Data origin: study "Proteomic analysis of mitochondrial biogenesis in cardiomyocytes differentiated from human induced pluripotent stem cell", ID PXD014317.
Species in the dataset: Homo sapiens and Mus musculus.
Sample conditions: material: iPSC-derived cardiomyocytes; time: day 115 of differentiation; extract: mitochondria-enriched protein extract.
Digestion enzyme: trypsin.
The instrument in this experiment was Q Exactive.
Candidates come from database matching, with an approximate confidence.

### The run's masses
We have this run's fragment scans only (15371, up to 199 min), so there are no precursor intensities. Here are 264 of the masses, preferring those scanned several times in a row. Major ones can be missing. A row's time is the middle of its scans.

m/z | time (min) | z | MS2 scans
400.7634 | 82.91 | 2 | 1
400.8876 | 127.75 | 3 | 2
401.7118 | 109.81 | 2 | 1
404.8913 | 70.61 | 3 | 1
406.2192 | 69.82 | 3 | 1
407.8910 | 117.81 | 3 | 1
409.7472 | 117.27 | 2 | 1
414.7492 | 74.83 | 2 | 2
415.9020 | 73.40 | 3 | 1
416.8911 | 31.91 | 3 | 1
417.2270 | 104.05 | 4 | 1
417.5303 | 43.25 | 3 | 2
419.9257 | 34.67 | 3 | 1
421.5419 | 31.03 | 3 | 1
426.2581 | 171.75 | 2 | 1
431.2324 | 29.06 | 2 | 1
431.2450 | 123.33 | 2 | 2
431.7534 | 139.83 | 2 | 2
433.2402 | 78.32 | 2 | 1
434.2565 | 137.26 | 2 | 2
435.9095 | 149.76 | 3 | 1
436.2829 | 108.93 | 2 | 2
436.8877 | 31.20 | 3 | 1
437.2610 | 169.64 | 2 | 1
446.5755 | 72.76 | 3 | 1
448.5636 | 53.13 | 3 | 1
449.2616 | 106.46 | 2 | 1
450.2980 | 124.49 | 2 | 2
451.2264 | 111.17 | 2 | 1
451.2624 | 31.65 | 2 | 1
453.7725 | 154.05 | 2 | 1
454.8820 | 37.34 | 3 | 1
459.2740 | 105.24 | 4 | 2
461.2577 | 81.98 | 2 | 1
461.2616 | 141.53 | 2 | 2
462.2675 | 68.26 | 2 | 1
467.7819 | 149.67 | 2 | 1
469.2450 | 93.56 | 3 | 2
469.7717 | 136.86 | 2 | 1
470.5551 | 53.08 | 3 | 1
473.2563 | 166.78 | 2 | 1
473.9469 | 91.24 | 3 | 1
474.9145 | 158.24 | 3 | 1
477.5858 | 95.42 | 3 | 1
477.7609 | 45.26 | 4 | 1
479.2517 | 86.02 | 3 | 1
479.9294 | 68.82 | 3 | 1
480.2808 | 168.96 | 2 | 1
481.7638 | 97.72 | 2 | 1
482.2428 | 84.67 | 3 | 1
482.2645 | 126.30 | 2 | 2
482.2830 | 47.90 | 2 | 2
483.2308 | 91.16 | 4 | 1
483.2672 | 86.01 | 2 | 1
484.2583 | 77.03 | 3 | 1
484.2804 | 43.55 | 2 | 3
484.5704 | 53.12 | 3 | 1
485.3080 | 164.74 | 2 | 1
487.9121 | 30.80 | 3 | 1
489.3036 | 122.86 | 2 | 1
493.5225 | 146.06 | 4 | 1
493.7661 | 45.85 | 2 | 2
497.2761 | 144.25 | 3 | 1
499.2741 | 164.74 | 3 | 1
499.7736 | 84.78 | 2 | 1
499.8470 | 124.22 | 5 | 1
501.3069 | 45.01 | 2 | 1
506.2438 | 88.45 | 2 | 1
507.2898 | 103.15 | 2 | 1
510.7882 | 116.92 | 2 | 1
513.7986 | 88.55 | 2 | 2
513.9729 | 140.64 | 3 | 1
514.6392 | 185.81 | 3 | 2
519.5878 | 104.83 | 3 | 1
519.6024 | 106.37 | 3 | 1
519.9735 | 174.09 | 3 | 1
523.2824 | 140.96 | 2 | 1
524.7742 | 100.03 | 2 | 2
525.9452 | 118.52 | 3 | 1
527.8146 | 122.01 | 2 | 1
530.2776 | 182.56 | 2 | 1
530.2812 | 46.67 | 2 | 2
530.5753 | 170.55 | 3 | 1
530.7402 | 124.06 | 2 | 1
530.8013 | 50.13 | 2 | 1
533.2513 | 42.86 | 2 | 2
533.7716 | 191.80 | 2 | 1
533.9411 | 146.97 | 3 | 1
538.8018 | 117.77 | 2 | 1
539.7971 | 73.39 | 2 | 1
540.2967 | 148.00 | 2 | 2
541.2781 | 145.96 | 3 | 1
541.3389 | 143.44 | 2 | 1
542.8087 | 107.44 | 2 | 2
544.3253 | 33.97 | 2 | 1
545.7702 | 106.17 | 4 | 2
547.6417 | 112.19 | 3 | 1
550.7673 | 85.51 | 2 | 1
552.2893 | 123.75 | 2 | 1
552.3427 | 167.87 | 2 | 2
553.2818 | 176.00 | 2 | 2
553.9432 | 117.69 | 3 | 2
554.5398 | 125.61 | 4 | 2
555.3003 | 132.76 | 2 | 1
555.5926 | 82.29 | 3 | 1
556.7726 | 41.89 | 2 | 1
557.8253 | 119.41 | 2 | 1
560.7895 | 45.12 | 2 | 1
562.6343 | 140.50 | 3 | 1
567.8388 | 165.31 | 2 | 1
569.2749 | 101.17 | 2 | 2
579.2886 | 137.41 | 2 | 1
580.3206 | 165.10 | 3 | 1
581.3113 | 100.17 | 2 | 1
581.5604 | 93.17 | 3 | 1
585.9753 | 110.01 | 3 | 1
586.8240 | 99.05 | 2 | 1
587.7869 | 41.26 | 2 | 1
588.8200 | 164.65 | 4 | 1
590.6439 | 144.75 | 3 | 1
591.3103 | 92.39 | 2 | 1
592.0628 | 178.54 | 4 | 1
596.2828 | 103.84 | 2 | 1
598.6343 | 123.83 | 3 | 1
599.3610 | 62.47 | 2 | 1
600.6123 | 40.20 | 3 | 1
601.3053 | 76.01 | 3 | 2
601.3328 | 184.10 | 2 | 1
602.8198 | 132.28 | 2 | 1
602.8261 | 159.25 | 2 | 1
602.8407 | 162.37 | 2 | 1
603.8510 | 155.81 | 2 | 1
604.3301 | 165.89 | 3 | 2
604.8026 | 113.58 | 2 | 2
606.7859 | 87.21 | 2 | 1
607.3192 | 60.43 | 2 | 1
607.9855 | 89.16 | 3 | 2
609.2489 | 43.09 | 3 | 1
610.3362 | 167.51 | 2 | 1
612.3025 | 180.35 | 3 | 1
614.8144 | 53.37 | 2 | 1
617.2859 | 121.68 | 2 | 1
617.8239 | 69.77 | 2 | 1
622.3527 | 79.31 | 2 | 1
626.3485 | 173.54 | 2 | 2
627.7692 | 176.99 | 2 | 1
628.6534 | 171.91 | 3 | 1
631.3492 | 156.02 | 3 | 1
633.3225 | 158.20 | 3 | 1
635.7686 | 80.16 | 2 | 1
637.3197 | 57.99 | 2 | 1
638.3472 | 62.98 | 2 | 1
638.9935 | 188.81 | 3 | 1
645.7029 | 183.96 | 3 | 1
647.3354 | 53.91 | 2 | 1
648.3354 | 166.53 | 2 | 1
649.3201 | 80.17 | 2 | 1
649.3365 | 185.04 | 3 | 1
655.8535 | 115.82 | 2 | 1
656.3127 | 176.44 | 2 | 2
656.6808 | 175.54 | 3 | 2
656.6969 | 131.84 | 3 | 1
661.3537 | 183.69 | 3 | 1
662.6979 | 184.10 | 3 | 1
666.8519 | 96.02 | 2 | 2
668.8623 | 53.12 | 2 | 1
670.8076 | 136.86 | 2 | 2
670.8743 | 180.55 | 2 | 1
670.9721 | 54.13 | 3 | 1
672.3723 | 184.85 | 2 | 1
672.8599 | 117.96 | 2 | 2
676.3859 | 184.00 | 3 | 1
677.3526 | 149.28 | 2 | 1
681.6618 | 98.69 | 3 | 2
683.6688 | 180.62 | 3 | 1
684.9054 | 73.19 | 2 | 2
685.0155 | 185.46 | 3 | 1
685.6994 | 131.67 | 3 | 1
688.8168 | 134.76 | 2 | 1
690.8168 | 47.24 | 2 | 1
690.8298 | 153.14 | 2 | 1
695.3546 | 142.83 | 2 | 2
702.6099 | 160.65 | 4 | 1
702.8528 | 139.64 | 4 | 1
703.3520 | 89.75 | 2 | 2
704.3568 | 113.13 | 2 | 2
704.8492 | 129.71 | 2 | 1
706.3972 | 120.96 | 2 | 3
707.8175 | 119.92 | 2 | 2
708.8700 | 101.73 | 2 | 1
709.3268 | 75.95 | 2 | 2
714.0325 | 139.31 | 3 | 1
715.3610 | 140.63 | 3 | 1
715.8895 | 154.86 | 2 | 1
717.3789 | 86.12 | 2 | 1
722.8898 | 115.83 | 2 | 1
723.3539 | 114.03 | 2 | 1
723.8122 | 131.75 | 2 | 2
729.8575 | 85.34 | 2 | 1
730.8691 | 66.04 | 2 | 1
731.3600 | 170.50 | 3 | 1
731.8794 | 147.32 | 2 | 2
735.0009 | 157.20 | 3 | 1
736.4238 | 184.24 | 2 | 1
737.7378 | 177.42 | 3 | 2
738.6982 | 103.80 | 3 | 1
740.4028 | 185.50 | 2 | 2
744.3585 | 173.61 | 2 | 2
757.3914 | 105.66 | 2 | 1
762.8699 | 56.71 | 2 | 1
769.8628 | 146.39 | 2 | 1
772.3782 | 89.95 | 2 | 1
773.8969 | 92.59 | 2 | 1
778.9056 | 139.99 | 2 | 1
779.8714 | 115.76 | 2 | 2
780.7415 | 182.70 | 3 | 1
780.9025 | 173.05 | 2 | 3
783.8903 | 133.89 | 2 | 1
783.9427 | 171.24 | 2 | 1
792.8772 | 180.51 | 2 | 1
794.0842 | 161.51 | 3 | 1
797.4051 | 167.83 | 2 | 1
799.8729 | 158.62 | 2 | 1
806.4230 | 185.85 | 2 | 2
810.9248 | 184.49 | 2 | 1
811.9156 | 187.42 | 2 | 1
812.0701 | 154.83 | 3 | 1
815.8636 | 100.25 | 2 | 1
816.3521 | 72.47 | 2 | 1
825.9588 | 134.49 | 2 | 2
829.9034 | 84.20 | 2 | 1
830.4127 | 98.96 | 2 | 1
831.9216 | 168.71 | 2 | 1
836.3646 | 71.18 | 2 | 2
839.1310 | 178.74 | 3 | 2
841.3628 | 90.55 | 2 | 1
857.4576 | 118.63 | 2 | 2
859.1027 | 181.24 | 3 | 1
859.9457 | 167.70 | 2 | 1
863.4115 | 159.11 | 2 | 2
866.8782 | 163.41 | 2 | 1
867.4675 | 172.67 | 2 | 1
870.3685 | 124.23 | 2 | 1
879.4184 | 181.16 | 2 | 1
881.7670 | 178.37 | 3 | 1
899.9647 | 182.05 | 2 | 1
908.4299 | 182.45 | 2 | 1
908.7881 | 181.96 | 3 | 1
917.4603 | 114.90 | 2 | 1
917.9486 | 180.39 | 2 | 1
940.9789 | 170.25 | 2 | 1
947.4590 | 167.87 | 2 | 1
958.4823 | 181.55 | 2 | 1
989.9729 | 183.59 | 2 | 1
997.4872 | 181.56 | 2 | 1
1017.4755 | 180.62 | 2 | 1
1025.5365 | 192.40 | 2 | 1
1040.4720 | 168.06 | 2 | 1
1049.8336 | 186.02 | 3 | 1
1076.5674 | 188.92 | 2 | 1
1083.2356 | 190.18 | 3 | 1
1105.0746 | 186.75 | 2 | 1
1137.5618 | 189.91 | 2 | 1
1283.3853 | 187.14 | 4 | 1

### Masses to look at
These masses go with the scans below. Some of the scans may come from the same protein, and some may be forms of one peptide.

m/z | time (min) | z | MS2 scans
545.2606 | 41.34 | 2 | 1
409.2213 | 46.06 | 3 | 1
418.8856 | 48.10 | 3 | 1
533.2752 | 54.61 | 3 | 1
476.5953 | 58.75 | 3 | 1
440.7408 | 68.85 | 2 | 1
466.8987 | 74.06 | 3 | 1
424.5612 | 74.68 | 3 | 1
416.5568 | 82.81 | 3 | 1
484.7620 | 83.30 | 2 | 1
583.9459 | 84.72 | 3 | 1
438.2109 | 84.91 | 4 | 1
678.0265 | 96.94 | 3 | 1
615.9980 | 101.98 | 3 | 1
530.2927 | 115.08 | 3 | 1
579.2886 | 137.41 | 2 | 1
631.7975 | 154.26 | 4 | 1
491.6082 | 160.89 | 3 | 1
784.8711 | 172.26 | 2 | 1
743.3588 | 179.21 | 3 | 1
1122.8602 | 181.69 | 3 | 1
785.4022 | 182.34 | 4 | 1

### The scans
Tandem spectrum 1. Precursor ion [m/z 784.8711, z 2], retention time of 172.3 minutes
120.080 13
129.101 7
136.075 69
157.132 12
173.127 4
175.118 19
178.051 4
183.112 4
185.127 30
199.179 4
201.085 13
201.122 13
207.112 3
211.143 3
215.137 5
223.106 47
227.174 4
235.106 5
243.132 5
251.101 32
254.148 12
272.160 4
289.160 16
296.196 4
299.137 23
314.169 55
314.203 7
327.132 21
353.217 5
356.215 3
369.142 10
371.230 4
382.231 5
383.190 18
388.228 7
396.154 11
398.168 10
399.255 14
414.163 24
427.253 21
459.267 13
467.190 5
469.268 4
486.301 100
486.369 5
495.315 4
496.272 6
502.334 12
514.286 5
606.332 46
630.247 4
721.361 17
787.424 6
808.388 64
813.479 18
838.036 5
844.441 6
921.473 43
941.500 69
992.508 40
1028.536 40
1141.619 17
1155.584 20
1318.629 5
Peak identities: imm. Y (136.075), y8 (808.388), a2 (223.106), y6 (606.332), y9 (921.473), y10 (992.508), b2 (251.101), int AI (185.127), b3 (414.163), int YY-28 (299.137), int YY (327.132), y1 (175.118), y7 (721.361), y3 (289.160), int IS (201.122), y5 (459.267), imm. F (120.080), int AI-28 (157.132), int AIS-18 (254.148), b3-18 (396.154), int YYA (398.168), y4 (388.228), y12 (1318.629), int YA (235.106), int AIS (272.160), int IS-28 (173.127), int IS-18 (183.112), b5-18 (630.247), int YA-28 (207.112)
Best match: SYYYAISDFAVGGR
Match confidence: 0.99

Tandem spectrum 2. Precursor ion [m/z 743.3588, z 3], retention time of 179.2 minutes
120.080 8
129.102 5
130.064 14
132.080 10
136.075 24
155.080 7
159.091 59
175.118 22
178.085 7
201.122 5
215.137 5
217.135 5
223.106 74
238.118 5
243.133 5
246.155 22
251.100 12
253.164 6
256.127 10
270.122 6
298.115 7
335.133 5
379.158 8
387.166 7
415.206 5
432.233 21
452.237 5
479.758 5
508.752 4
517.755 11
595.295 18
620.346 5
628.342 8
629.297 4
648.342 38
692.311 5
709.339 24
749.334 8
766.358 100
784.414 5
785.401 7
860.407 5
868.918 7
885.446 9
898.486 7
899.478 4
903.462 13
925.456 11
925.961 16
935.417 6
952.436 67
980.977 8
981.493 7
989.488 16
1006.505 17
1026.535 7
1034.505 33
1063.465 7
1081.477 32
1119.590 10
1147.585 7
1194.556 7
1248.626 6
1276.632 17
Peak identities: y6 (766.358), a2 (223.106), y7 (952.436), imm. W (159.091), b5 (648.342), b9 (1034.505), y8 (1081.477), y5 (709.339), imm. Y (136.075), y1 (175.118), y2 (246.155), y3 (432.233), y4 (595.295), b11 (1276.632), a9 (1006.505), y15^2+i (925.961), y16^2 (989.488), b8 (903.462), b2 (251.100), y15^2 (925.456), b9^2 (517.755), a10 (1119.590), int PGT (256.127), b8-18 (885.446), y6-17 (749.334), y16-17^2 (980.977), b3 (379.158), b10 (1147.585), y8-18 (1063.465), int PGTM (387.166), y9 (1194.556), y14^2 (868.918), int PG (155.080), y7-17 (935.417), a11 (1248.626), int GNY (335.133), int PGT-18 (238.118), y5-17 (692.311), int IE-28 (215.137), int IE (243.133), y14-17^2 (860.407), y3-17 (415.206), b8^2 (452.237), a5 (620.346), b9-18^2 (508.752), int PGTMIE (629.297)
Best match: SYQLRPGTMIEWGNYWAR
Match confidence: 0.99

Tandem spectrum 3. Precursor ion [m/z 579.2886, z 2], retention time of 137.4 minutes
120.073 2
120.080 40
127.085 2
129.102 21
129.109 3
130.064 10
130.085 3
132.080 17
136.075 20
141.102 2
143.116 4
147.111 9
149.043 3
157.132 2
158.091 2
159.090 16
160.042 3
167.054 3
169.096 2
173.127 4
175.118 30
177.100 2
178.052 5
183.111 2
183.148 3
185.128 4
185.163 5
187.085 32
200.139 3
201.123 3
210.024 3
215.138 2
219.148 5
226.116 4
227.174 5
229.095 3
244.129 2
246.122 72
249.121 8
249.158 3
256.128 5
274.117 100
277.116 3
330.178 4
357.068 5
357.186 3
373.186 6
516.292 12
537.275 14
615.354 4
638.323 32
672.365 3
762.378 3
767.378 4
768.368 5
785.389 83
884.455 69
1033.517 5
Peak identities: b2 (274.117), y6 (785.389), a2 (246.122), y7 (884.455), imm. F (120.080), y5 (638.323), y1 (175.118), imm. Y (136.075), imm. W (159.090), y4 (537.275), int FT (249.121), b3 (373.186), y6-17 (768.368), y6-18 (767.378), y3-17 (357.186), y1-17 (158.091)
Best match: SWVFTYAQR
Match confidence: 0.99

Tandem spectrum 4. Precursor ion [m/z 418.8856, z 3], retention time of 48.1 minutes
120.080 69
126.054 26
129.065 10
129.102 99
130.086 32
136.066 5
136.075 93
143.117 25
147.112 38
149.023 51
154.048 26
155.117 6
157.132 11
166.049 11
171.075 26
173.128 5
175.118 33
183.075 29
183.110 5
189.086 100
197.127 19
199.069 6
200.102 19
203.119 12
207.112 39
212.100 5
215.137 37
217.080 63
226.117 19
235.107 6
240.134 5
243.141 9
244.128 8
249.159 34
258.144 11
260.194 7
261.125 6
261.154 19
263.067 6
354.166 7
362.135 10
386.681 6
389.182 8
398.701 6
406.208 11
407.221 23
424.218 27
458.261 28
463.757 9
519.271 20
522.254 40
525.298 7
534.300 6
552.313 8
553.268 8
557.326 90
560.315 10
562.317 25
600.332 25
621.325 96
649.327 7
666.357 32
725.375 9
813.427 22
Peak identities: y1-18 (129.102), imm. Y (136.075), imm. F (120.080), y1 (147.112), y1-17 (130.086), y5 (666.357), b2-17 (183.075), y3 (424.218), y6^2 (407.221), y6 (813.427), y8-18^2 (519.271), b2 (200.102), y2 (261.154), y3-18 (406.208), y7^2 (463.757), y4 (552.313), y2-17 (244.128), y5-17 (649.327), y4-18 (534.300), y6-17^2 (398.701)
Best match: AQEIFNKYNK
Match confidence: 0.99

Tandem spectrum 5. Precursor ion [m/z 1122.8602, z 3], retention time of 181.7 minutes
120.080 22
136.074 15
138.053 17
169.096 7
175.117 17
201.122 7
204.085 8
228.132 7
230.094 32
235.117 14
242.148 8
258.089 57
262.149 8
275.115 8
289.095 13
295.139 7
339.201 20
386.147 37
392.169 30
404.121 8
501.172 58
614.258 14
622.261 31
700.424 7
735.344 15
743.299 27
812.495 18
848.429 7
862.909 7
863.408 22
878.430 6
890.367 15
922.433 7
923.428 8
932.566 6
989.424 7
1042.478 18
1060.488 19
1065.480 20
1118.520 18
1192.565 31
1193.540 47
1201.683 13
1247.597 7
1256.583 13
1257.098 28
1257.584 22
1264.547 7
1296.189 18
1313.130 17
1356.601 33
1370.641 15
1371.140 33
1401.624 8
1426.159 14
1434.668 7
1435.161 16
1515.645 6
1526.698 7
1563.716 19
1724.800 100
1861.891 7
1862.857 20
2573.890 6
Peak identities: y16 (1724.800), int PC(+57.02)QD (501.172), int PC(+57.02) (258.089), y11 (1193.540), int PC(+57.02)Q (386.147), y12 (1356.601), y24^2+i (1371.140), int PC(+57.02)-28 (230.094), y5 (622.261), y3 (392.169), int PC(+57.02)QDLE (743.299), imm. F (120.080), y9 (1065.480), b4 (339.201), y19-17^2 (1060.488), y20^2 (1118.520), y27^3 (1042.478), y23^2 (1313.130), y1 (175.117), y25^2+i (1435.161), y6 (735.344), y24^2 (1370.641), imm. Y (136.074), y25-17^2 (1426.159), int HP (235.117), int PC(+57.02)QDL (614.258), y22^2 (1256.583), int C(+57.02)Q (289.095), int C(+57.02)QD (404.121), b3 (242.148), y22-18^2 (1247.597), int VQ (228.132), y17-18^2 (922.433), y16^2 (862.909), y25^2 (1434.668), y7 (848.429), y17 (1861.891), y14 (1526.698)
Best match: AGLPC(+57.02)QDLEFVQFHPTGIYGAGC(+57.02)LITEGC(+57.02)R
Match confidence: 0.99

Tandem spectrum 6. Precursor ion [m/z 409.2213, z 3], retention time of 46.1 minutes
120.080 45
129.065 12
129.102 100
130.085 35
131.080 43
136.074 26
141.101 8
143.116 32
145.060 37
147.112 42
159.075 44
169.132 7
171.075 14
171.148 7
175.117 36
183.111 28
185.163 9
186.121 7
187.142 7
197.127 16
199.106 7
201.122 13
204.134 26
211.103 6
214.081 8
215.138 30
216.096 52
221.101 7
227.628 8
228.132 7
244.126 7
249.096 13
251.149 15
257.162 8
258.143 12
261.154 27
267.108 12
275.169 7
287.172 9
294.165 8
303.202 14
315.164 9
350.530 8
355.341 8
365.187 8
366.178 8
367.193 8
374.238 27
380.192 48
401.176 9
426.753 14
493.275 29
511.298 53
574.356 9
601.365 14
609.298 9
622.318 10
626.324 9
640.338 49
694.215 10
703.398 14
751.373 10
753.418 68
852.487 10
Peak identities: y1-18 (129.102), b2-18^2 (120.080), y2^2 (131.080), y1 (147.112), y1-17 (130.085), y2 (261.154), y3 (374.238), y6 (703.398), b6 (751.373), b2 (257.162), y2-17 (244.126)
Best match: QKEHLDTLNK
Match confidence: 0.99

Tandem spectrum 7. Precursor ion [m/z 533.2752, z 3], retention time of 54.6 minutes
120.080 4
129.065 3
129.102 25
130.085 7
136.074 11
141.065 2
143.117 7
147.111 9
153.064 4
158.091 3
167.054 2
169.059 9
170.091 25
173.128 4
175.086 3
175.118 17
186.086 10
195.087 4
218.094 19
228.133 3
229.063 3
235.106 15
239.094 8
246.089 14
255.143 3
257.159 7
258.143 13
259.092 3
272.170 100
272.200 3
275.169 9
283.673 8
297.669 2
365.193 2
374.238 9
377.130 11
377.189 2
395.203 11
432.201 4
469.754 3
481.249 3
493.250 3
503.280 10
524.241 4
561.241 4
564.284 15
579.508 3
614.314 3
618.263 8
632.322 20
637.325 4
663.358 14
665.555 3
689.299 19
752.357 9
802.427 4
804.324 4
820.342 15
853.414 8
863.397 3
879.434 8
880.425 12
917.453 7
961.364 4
Peak identities: y1-18 (129.102), y5 (632.322), b7-18 (663.358), y2-17 (258.143), int GHSL (395.203), y4 (503.280), y1 (147.111), y2 (275.169), y3 (374.238), b9 (853.414), y1-17 (130.085), y8 (917.453), b3 (257.159), b3-18^2 (120.080), y7 (802.427), y5-18 (614.314), b5 (481.249), b4-17 (377.189), b6^2 (297.669)
Best match: AKGHSLSDGLEEVQK
Match confidence: 0.99
Probable second peptide in the scan: NMMAAC(+57.02)DPR (2+, m/z 533.22): y1 (175.118), b2 (246.089), y2 (272.170), b3 (377.130), y5 (618.263), y6 (689.299), y7 (820.342)

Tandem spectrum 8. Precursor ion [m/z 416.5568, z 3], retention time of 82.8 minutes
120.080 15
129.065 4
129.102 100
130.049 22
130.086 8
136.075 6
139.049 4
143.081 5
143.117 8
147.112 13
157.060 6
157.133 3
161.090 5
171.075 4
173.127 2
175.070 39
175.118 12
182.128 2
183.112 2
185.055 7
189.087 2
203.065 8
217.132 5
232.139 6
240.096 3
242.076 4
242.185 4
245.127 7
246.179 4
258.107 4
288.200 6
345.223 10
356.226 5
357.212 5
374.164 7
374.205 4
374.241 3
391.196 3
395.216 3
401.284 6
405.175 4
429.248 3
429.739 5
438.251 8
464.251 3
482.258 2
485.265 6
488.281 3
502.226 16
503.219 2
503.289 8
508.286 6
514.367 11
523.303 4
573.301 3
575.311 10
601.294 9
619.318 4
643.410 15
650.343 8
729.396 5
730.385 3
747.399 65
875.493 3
Peak identities: y1-18 (129.102), y6 (747.399), a2 (175.070), int PFEQ (502.226), imm. F (120.080), y1 (147.112), int PFEQV (601.294), y5 (650.343), y1-17 (130.086), b2 (203.065), y7^2 (438.251), int PF (245.127), b2-18 (185.055), y4-18 (485.265), y7-17^2 (429.739), int PF-28 (217.132), y3-17 (357.212), y3-18 (356.226), y6-18 (729.396), y2 (246.179), y9^2 (523.303), y6^2 (374.205), int LK (242.185), b3-18 (242.076), int EQ (258.107), int FEQ (405.175), y7 (875.493), y7-18^2 (429.248), int EQ-18 (240.096), y3 (374.241)
Best match: DSGLKPFEQVK
Match confidence: 0.99

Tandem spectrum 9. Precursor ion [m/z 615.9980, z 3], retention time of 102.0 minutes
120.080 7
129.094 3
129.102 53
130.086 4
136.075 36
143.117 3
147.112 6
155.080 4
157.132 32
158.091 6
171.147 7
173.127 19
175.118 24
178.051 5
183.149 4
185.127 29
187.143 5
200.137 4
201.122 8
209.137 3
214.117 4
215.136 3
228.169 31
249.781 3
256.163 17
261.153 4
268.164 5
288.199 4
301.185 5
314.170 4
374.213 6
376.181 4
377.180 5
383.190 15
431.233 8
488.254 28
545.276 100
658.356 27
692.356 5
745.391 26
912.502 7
Peak identities: y7 (545.276), imm. Y (136.075), a2 (157.132), a3 (228.169), b2 (185.127), y6 (488.254), y8 (658.356), y9 (745.391), y1 (175.118), int SL-28 (173.127), b3 (256.163), int PGLD (383.190), y5 (431.233), int SL (201.122), y1-17 (158.091), y4 (374.213), b6-17^2 (268.164), int PG (155.080), int AK (200.137)
Best match: ALAAKPGLDTYSLGGGGAAR
Match confidence: 0.90

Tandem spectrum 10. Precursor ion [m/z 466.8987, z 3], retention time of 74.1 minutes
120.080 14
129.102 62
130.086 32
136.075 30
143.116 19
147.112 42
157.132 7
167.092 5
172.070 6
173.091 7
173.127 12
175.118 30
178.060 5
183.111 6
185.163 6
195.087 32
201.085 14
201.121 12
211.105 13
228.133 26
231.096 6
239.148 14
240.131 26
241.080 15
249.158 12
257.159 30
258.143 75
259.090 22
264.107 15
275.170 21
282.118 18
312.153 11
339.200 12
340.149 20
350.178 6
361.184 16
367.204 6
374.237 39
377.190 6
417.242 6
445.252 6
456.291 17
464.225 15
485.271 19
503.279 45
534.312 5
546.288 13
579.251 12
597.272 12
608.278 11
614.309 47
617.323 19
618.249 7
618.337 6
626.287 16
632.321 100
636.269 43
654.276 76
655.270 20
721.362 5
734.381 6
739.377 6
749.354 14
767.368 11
Relative to scan 7, this peptide measures about 199.13 Da lighter. The peaks in common include that scan's y1, y2, y3, y4 and y5. Shifted by that mass: that scan's b5 to 282.118 (b3 here), b9 to 654.276 (b7 here).
Peak identities: y5 (632.321), b7 (654.276), y2-17 (258.143), y1-18 (129.102), y5-18 (614.309), y4 (503.279), b7-18 (636.269), y1 (147.112), y3 (374.237), b2 (195.087), y1-17 (130.086), y2-18 (257.159), int VQ (228.133), int EE (259.090), y2 (275.170), y4-18 (485.271), b3 (282.118), a7 (626.287), int EE-18 (241.080), b3-18 (264.107), b5-18 (464.225), b8-18 (749.354), int SL (201.121), int SL-28 (173.127), b6-18 (579.251), b8 (767.368), int SL-18 (183.111), int EE-28 (231.096), b4-18 (377.190), a2 (167.092)
Best match: GHSLSDGLEEVQK
Match confidence: 0.99

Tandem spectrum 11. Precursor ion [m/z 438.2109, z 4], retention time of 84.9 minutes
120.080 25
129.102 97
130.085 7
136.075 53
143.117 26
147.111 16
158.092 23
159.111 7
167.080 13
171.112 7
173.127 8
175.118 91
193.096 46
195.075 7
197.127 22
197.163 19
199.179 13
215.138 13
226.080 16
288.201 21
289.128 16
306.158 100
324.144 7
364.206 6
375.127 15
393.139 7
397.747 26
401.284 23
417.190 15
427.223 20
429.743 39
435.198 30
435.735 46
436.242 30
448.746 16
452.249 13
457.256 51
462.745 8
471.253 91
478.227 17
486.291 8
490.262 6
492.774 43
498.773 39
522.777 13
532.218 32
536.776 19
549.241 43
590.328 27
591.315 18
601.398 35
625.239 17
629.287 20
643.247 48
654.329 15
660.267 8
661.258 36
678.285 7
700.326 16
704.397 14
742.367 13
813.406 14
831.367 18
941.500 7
Peak identities: y2 (306.158), y1 (175.118), b8^2 (471.253), b7^2 (435.735), y4 (549.241), y5-17 (661.258), y4-17 (532.218), y3 (435.198), y1-17 (158.092), b7-17^2 (427.223), b9^2 (536.776), y2-17 (289.128), y3-18 (417.190), b8-17^2 (462.745), y5-18 (660.267), y5 (678.285), b8 (941.500)
Best match: KIEEVRDAMENEMR
Match confidence: 0.99

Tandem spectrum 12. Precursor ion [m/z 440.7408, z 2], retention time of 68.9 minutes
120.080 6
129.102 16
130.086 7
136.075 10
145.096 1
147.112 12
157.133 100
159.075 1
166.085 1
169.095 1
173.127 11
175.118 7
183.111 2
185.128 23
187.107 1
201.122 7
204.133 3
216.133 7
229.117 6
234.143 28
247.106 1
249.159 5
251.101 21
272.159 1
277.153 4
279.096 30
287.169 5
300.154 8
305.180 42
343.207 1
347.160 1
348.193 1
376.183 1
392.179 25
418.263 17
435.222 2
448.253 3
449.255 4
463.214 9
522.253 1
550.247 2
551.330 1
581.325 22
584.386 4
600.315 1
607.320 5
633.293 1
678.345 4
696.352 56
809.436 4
Peak identities: a2 (157.133), y6 (696.352), y3 (305.180), int DY (279.096), y2 (234.143), int LDY (392.179), b2 (185.128), y5 (581.325), int DY-28 (251.101), y4 (418.263), y1-18 (129.102), y1 (147.112), imm. Y (136.075), b4 (463.214), b3 (300.154), y1-17 (130.086), y2-18 (216.133), y4-17^2 (201.122), int LD (229.117), y3-18 (287.169), int YI-28 (249.159), int YI (277.153), y7 (809.436), y6-18 (678.345), a4 (435.222), int AS (159.075), int YIA (348.193), a3 (272.159)
Best match: ALDYIASK
Match confidence: 0.99

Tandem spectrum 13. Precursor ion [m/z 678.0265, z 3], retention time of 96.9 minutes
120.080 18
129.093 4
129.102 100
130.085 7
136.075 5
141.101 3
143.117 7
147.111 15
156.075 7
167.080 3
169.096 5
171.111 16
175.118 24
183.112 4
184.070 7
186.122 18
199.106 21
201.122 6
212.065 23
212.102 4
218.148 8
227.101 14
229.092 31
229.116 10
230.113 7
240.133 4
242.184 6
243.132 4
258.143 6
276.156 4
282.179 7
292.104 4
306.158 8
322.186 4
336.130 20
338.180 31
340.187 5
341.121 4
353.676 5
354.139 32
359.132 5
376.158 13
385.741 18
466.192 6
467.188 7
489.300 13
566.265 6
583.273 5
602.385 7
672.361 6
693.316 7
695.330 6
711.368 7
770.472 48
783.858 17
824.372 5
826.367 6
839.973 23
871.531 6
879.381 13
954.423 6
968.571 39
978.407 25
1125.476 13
Peak identities: y1-18 (129.102), y8 (770.472), y10 (968.571), b3 (354.139), y17^2 (839.973), b3-18 (336.130), y8^2 (385.741), y1 (147.111), b8 (879.381), y5 (489.300), y2 (218.148), y6 (602.385), b6 (693.316), int PAL (282.179), y1-17 (130.085), y9 (871.531), y2-17 (201.122), int PEI (340.187), int PEIGEG (583.273)
Best match: TDHPEIGEGKPTPALSALAK
Match confidence: 0.99

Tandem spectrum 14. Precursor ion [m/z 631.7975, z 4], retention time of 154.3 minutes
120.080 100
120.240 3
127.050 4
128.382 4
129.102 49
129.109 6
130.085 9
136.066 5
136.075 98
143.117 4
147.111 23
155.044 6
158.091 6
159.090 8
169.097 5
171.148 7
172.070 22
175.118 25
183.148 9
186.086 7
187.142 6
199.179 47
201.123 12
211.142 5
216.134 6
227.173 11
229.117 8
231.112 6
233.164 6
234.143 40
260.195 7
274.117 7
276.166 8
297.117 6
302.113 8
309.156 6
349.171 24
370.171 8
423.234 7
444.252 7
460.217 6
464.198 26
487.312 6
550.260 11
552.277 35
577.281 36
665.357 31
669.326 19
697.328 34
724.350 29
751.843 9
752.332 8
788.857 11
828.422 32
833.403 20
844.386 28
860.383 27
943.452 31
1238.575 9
Peak identities: imm. F (120.080), imm. Y (136.075), y1-18 (129.102), y2 (234.143), y5 (577.281), b5 (697.328), y6 (724.350), b6 (860.383), y4 (464.198), y3 (349.171), y1 (147.111), int LD-28 (201.123), b4 (550.260), b11^2 (751.843), y1-17 (130.085), int LD (229.117), b3-17 (370.171), int QG (186.086), int QG-28 (158.091), y2-18 (216.134)
Best match: TREYFYYVDHQGQLFLDDSK
Match confidence: 0.99

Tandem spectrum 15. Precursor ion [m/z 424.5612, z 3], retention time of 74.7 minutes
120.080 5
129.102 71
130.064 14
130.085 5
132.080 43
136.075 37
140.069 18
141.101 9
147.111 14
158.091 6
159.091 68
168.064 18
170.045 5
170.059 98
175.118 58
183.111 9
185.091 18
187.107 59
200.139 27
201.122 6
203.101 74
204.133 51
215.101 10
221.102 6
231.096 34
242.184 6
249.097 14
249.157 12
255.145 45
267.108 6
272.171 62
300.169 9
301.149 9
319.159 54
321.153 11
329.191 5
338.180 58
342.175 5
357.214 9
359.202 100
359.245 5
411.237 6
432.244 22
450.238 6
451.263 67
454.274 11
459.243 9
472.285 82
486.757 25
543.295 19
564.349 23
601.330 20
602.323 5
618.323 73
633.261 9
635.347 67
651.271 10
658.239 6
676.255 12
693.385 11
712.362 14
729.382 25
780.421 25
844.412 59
Peak identities: y3 (359.202), y4 (472.285), imm. W (159.091), y2 (272.171), y7 (844.412), y1 (175.118), y2-17 (255.145), y8^2 (486.757), y6 (729.382), y5 (601.330), b4 (543.295), y6-17 (712.362), y4-18 (454.274), int LKD (357.214), b2 (300.169), y1-17 (158.091), b3-17 (411.237), y3-17 (342.175)
Best match: WLKDQELSPR
Match confidence: 0.99

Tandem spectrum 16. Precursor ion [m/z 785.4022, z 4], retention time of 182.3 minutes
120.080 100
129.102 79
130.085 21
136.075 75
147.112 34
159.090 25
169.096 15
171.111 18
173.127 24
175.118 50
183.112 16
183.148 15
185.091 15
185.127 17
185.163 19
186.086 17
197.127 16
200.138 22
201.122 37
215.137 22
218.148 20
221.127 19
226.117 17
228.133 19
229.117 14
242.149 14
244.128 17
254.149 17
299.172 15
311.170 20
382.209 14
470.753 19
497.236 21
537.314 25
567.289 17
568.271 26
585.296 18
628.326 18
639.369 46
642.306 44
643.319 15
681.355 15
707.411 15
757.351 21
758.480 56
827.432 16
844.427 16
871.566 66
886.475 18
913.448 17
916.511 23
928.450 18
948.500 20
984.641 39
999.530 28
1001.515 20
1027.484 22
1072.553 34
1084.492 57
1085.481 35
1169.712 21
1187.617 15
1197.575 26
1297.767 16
Peak identities: y11 (1084.492), y1 (175.118), y5 (642.306), b10 (1072.553), y12 (1197.575), y4-17 (568.271), y10 (1027.484), y6 (757.351), b9 (1001.515), int LGG (228.133), b8 (886.475), y4 (585.296), y8 (913.448)
Best match: SDITKLEVDAIVNAANSSLLGGGGVDGC(+57.02)IHR
Match confidence: 0.90

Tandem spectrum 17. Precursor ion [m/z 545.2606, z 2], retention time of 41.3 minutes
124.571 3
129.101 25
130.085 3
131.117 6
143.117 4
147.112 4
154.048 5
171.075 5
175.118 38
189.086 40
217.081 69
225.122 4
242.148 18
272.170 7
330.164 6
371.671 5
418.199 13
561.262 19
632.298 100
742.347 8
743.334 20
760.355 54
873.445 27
Peak identities: y5 (632.298), b2 (217.081), y6 (760.355), a2 (189.086), y1 (175.118), y7 (873.445), y6-17 (743.334), y4 (561.262), int IQ (242.148), y3 (418.199), y6-18 (742.347), b3 (330.164), y6-18^2 (371.671)
Best match: SEIQAE(+14.02)QDR
Match confidence: 0.90

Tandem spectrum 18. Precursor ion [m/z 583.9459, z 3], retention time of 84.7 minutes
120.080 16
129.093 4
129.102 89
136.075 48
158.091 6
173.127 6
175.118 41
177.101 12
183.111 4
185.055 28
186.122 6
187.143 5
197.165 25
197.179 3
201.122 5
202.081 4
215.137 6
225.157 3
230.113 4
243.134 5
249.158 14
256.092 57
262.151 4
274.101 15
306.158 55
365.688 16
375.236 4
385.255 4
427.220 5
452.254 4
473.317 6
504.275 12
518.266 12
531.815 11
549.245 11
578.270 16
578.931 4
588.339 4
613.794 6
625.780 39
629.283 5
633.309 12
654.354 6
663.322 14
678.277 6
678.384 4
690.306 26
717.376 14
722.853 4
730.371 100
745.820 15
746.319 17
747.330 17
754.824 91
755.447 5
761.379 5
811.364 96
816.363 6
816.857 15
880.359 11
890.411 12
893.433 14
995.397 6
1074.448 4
Same neutral mass as scan 11, at another charge and at about the same time. Recurring here: scan 11's y1, y2, y4 and y5.
Peak identities: y13^2 (811.364), y12^2 (754.824), y2 (306.158), y1 (175.118), y10^2 (625.780), y11^2 (690.306), y12-17^2 (746.319), precursor-17^3 (578.270), y12-18^2 (745.820), y7 (880.359), y4 (549.245), y5 (678.277), int IE-28 (215.137), y8 (995.397), y1-17 (158.091), b6 (755.447), b7-17^2 (427.220), int IE (243.134), b12^2 (722.853), b2-17 (225.157)
Best match: KIEEVRDAMENEMR
Match confidence: 0.99

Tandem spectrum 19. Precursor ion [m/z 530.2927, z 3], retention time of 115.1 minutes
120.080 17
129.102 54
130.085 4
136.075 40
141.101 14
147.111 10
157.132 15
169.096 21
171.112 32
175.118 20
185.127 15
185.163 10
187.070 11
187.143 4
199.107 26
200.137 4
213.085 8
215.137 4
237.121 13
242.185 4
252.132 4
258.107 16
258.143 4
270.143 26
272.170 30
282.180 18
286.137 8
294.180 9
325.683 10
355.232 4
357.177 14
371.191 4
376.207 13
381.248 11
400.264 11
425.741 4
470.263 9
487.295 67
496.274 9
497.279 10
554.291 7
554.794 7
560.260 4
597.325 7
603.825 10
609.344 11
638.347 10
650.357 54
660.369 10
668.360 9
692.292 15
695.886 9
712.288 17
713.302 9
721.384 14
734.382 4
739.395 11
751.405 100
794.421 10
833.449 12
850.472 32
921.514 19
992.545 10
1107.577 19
Peak identities: y1-18 (129.102), b7-18 (650.357), y7 (850.472), y8 (921.514), b8-18 (721.384), y7-17 (833.449), b8 (739.395), y1 (147.111), b7 (668.360), y1-17 (130.085), y7^2 (425.741)
Best match: IPEGASLAM(+15.99)SLIDKK
Match confidence: 0.60
Competing matches: anything else (0.40)

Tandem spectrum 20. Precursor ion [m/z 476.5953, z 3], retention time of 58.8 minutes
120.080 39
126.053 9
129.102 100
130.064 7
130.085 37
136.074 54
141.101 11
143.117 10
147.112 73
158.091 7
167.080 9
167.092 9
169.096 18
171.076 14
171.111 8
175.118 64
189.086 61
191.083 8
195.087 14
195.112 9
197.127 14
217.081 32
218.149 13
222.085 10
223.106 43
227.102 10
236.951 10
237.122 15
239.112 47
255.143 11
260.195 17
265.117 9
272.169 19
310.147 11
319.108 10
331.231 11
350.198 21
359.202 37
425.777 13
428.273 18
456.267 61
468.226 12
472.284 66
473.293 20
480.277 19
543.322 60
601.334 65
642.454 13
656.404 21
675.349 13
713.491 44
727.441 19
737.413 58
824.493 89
Relative to scan 15, the neutral mass is about 156.10 Da heavier. The peaks in common include scan 15's y1, y2, y3, y4 and y5. Moved by the same mass: that scan's b2 to 456.267 (b3 here).
Peak identities: y4 (472.284), y5 (601.334), y1 (175.118), b3 (456.267), y3 (359.202), b5^2 (350.198), y2 (272.169), a3 (428.273), y2-17 (255.143), y1-17 (158.091)
Best match: RWLKDQELSPR
Match confidence: 0.99

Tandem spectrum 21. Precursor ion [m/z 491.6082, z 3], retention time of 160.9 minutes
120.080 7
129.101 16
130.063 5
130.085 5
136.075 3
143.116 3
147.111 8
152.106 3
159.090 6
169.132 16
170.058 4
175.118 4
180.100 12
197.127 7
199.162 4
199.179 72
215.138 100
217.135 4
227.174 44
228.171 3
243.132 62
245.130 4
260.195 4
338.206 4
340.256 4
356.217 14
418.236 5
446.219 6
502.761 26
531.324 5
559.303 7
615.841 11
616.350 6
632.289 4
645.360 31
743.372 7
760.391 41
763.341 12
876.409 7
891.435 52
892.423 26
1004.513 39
Peak identities: a2 (215.138), int LL-28 (199.179), b2 (243.132), y7 (891.435), int LL (227.174), y6 (760.391), y8 (1004.513), y5 (645.360), y8^2 (502.761), y1-18 (129.101), b3 (356.217), y10^2 (615.841), y1 (147.111), y6-17 (743.372), y9^2 (559.303), y7^2 (446.219), y3 (418.236), y4 (531.324), y1-17 (130.085), int LLL (340.256), int LM (245.130), int LM-28 (217.135), b3-18 (338.206)
Best match: LELLLMDNLRDK
Match confidence: 0.99

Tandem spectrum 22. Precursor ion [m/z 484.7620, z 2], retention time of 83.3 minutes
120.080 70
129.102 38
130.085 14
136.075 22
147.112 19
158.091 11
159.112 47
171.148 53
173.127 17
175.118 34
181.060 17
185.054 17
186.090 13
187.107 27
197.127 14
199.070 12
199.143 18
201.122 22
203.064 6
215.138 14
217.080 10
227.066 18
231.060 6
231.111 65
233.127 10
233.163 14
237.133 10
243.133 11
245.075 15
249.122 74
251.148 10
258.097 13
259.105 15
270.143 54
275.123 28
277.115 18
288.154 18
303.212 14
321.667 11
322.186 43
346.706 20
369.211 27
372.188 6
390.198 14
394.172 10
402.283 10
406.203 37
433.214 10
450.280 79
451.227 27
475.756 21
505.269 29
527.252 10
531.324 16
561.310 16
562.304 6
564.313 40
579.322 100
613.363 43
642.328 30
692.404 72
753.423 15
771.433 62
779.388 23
Peak identities: y4 (579.322), y3 (450.280), a2 (249.122), y5 (692.404), imm. F (120.080), y1-18 (129.102), precursor-18^2 (475.756), y5^2 (346.706), y1 (147.112), b2 (277.115), y4-18 (561.310), b2-18 (259.105), b3 (390.198), y1-17 (130.085), y2 (303.212), int EFR (433.214), b3-18 (372.188)
Best match: EFLEFRK
Match confidence: 0.95

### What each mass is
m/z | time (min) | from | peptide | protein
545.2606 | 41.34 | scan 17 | SEIQAE(+14.02)QDR | IMMT
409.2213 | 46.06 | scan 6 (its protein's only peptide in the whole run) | QKEHLDTLNK | SMC6 (rests on one peptide)
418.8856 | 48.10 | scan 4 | AQEIFNKYNK | CACNA2D1
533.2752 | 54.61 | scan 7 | AKGHSLSDGLEEVQK | MTX2
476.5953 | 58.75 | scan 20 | RWLKDQELSPR | NDUFB6
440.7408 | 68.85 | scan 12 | ALDYIASK | ACTN2
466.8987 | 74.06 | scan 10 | GHSLSDGLEEVQK | MTX2
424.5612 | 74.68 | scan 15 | WLKDQELSPR | NDUFB6
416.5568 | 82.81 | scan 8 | DSGLKPFEQVK | ACSL1
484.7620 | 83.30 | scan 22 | EFLEFRK | NIPSNAP2
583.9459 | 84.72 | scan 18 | KIEEVRDAMENEMR | IMMT
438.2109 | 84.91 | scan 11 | KIEEVRDAMENEMR | IMMT
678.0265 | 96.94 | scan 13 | TDHPEIGEGKPTPALSALAK | a variant or close relative of IMMT
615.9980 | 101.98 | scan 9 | ALAAKPGLDTYSLGGGGAAR | NAGLU
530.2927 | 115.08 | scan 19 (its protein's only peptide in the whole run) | IPEGASLAM(+15.99)SLIDKK (uncertain) | PLXND1, if the peptide is right (rests on one peptide)
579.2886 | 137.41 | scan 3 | SWVFTYAQR | SPRYD4
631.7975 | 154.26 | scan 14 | TREYFYYVDHQGQLFLDDSK | C8orf82 (or a close relative)
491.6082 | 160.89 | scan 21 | LELLLMDNLRDK | ITGA3
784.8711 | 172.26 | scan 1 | SYYYAISDFAVGGR | LAMC1
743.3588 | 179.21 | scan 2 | SYQLRPGTMIEWGNYWAR | NIPSNAP2
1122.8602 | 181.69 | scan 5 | AGLPC(+57.02)QDLEFVQFHPTGIYGAGC(+57.02)LITEGC(+57.02)R | SDHA
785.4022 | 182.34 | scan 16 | SDITKLEVDAIVNAANSSLLGGGGVDGC(+57.02)IHR | MACROD1

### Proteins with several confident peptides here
- Scans 2 and 22: 2 peptides of Protein NipSnap homolog 2 (NIPSNAP2, O75323). These scans cover residues 149-155 and 191-208 of its 286 residues.
- Scans 7 and 10: 2 peptides of Metaxin-2 (MTX2, O75431). These scans cover residues 94-108 of its 263 residues.
- Scans 11, 13, 17 and 18: 3 peptides of MICOS complex subunit MIC60 (IMMT, Q16891) or of its close relatives.
- Scans 15 and 20: 2 peptides of NADH dehydrogenase [ubiquinone] 1 beta subcomplex subunit 6 (NDUFB6, O95139). These scans cover residues 21-31 of its 128 residues.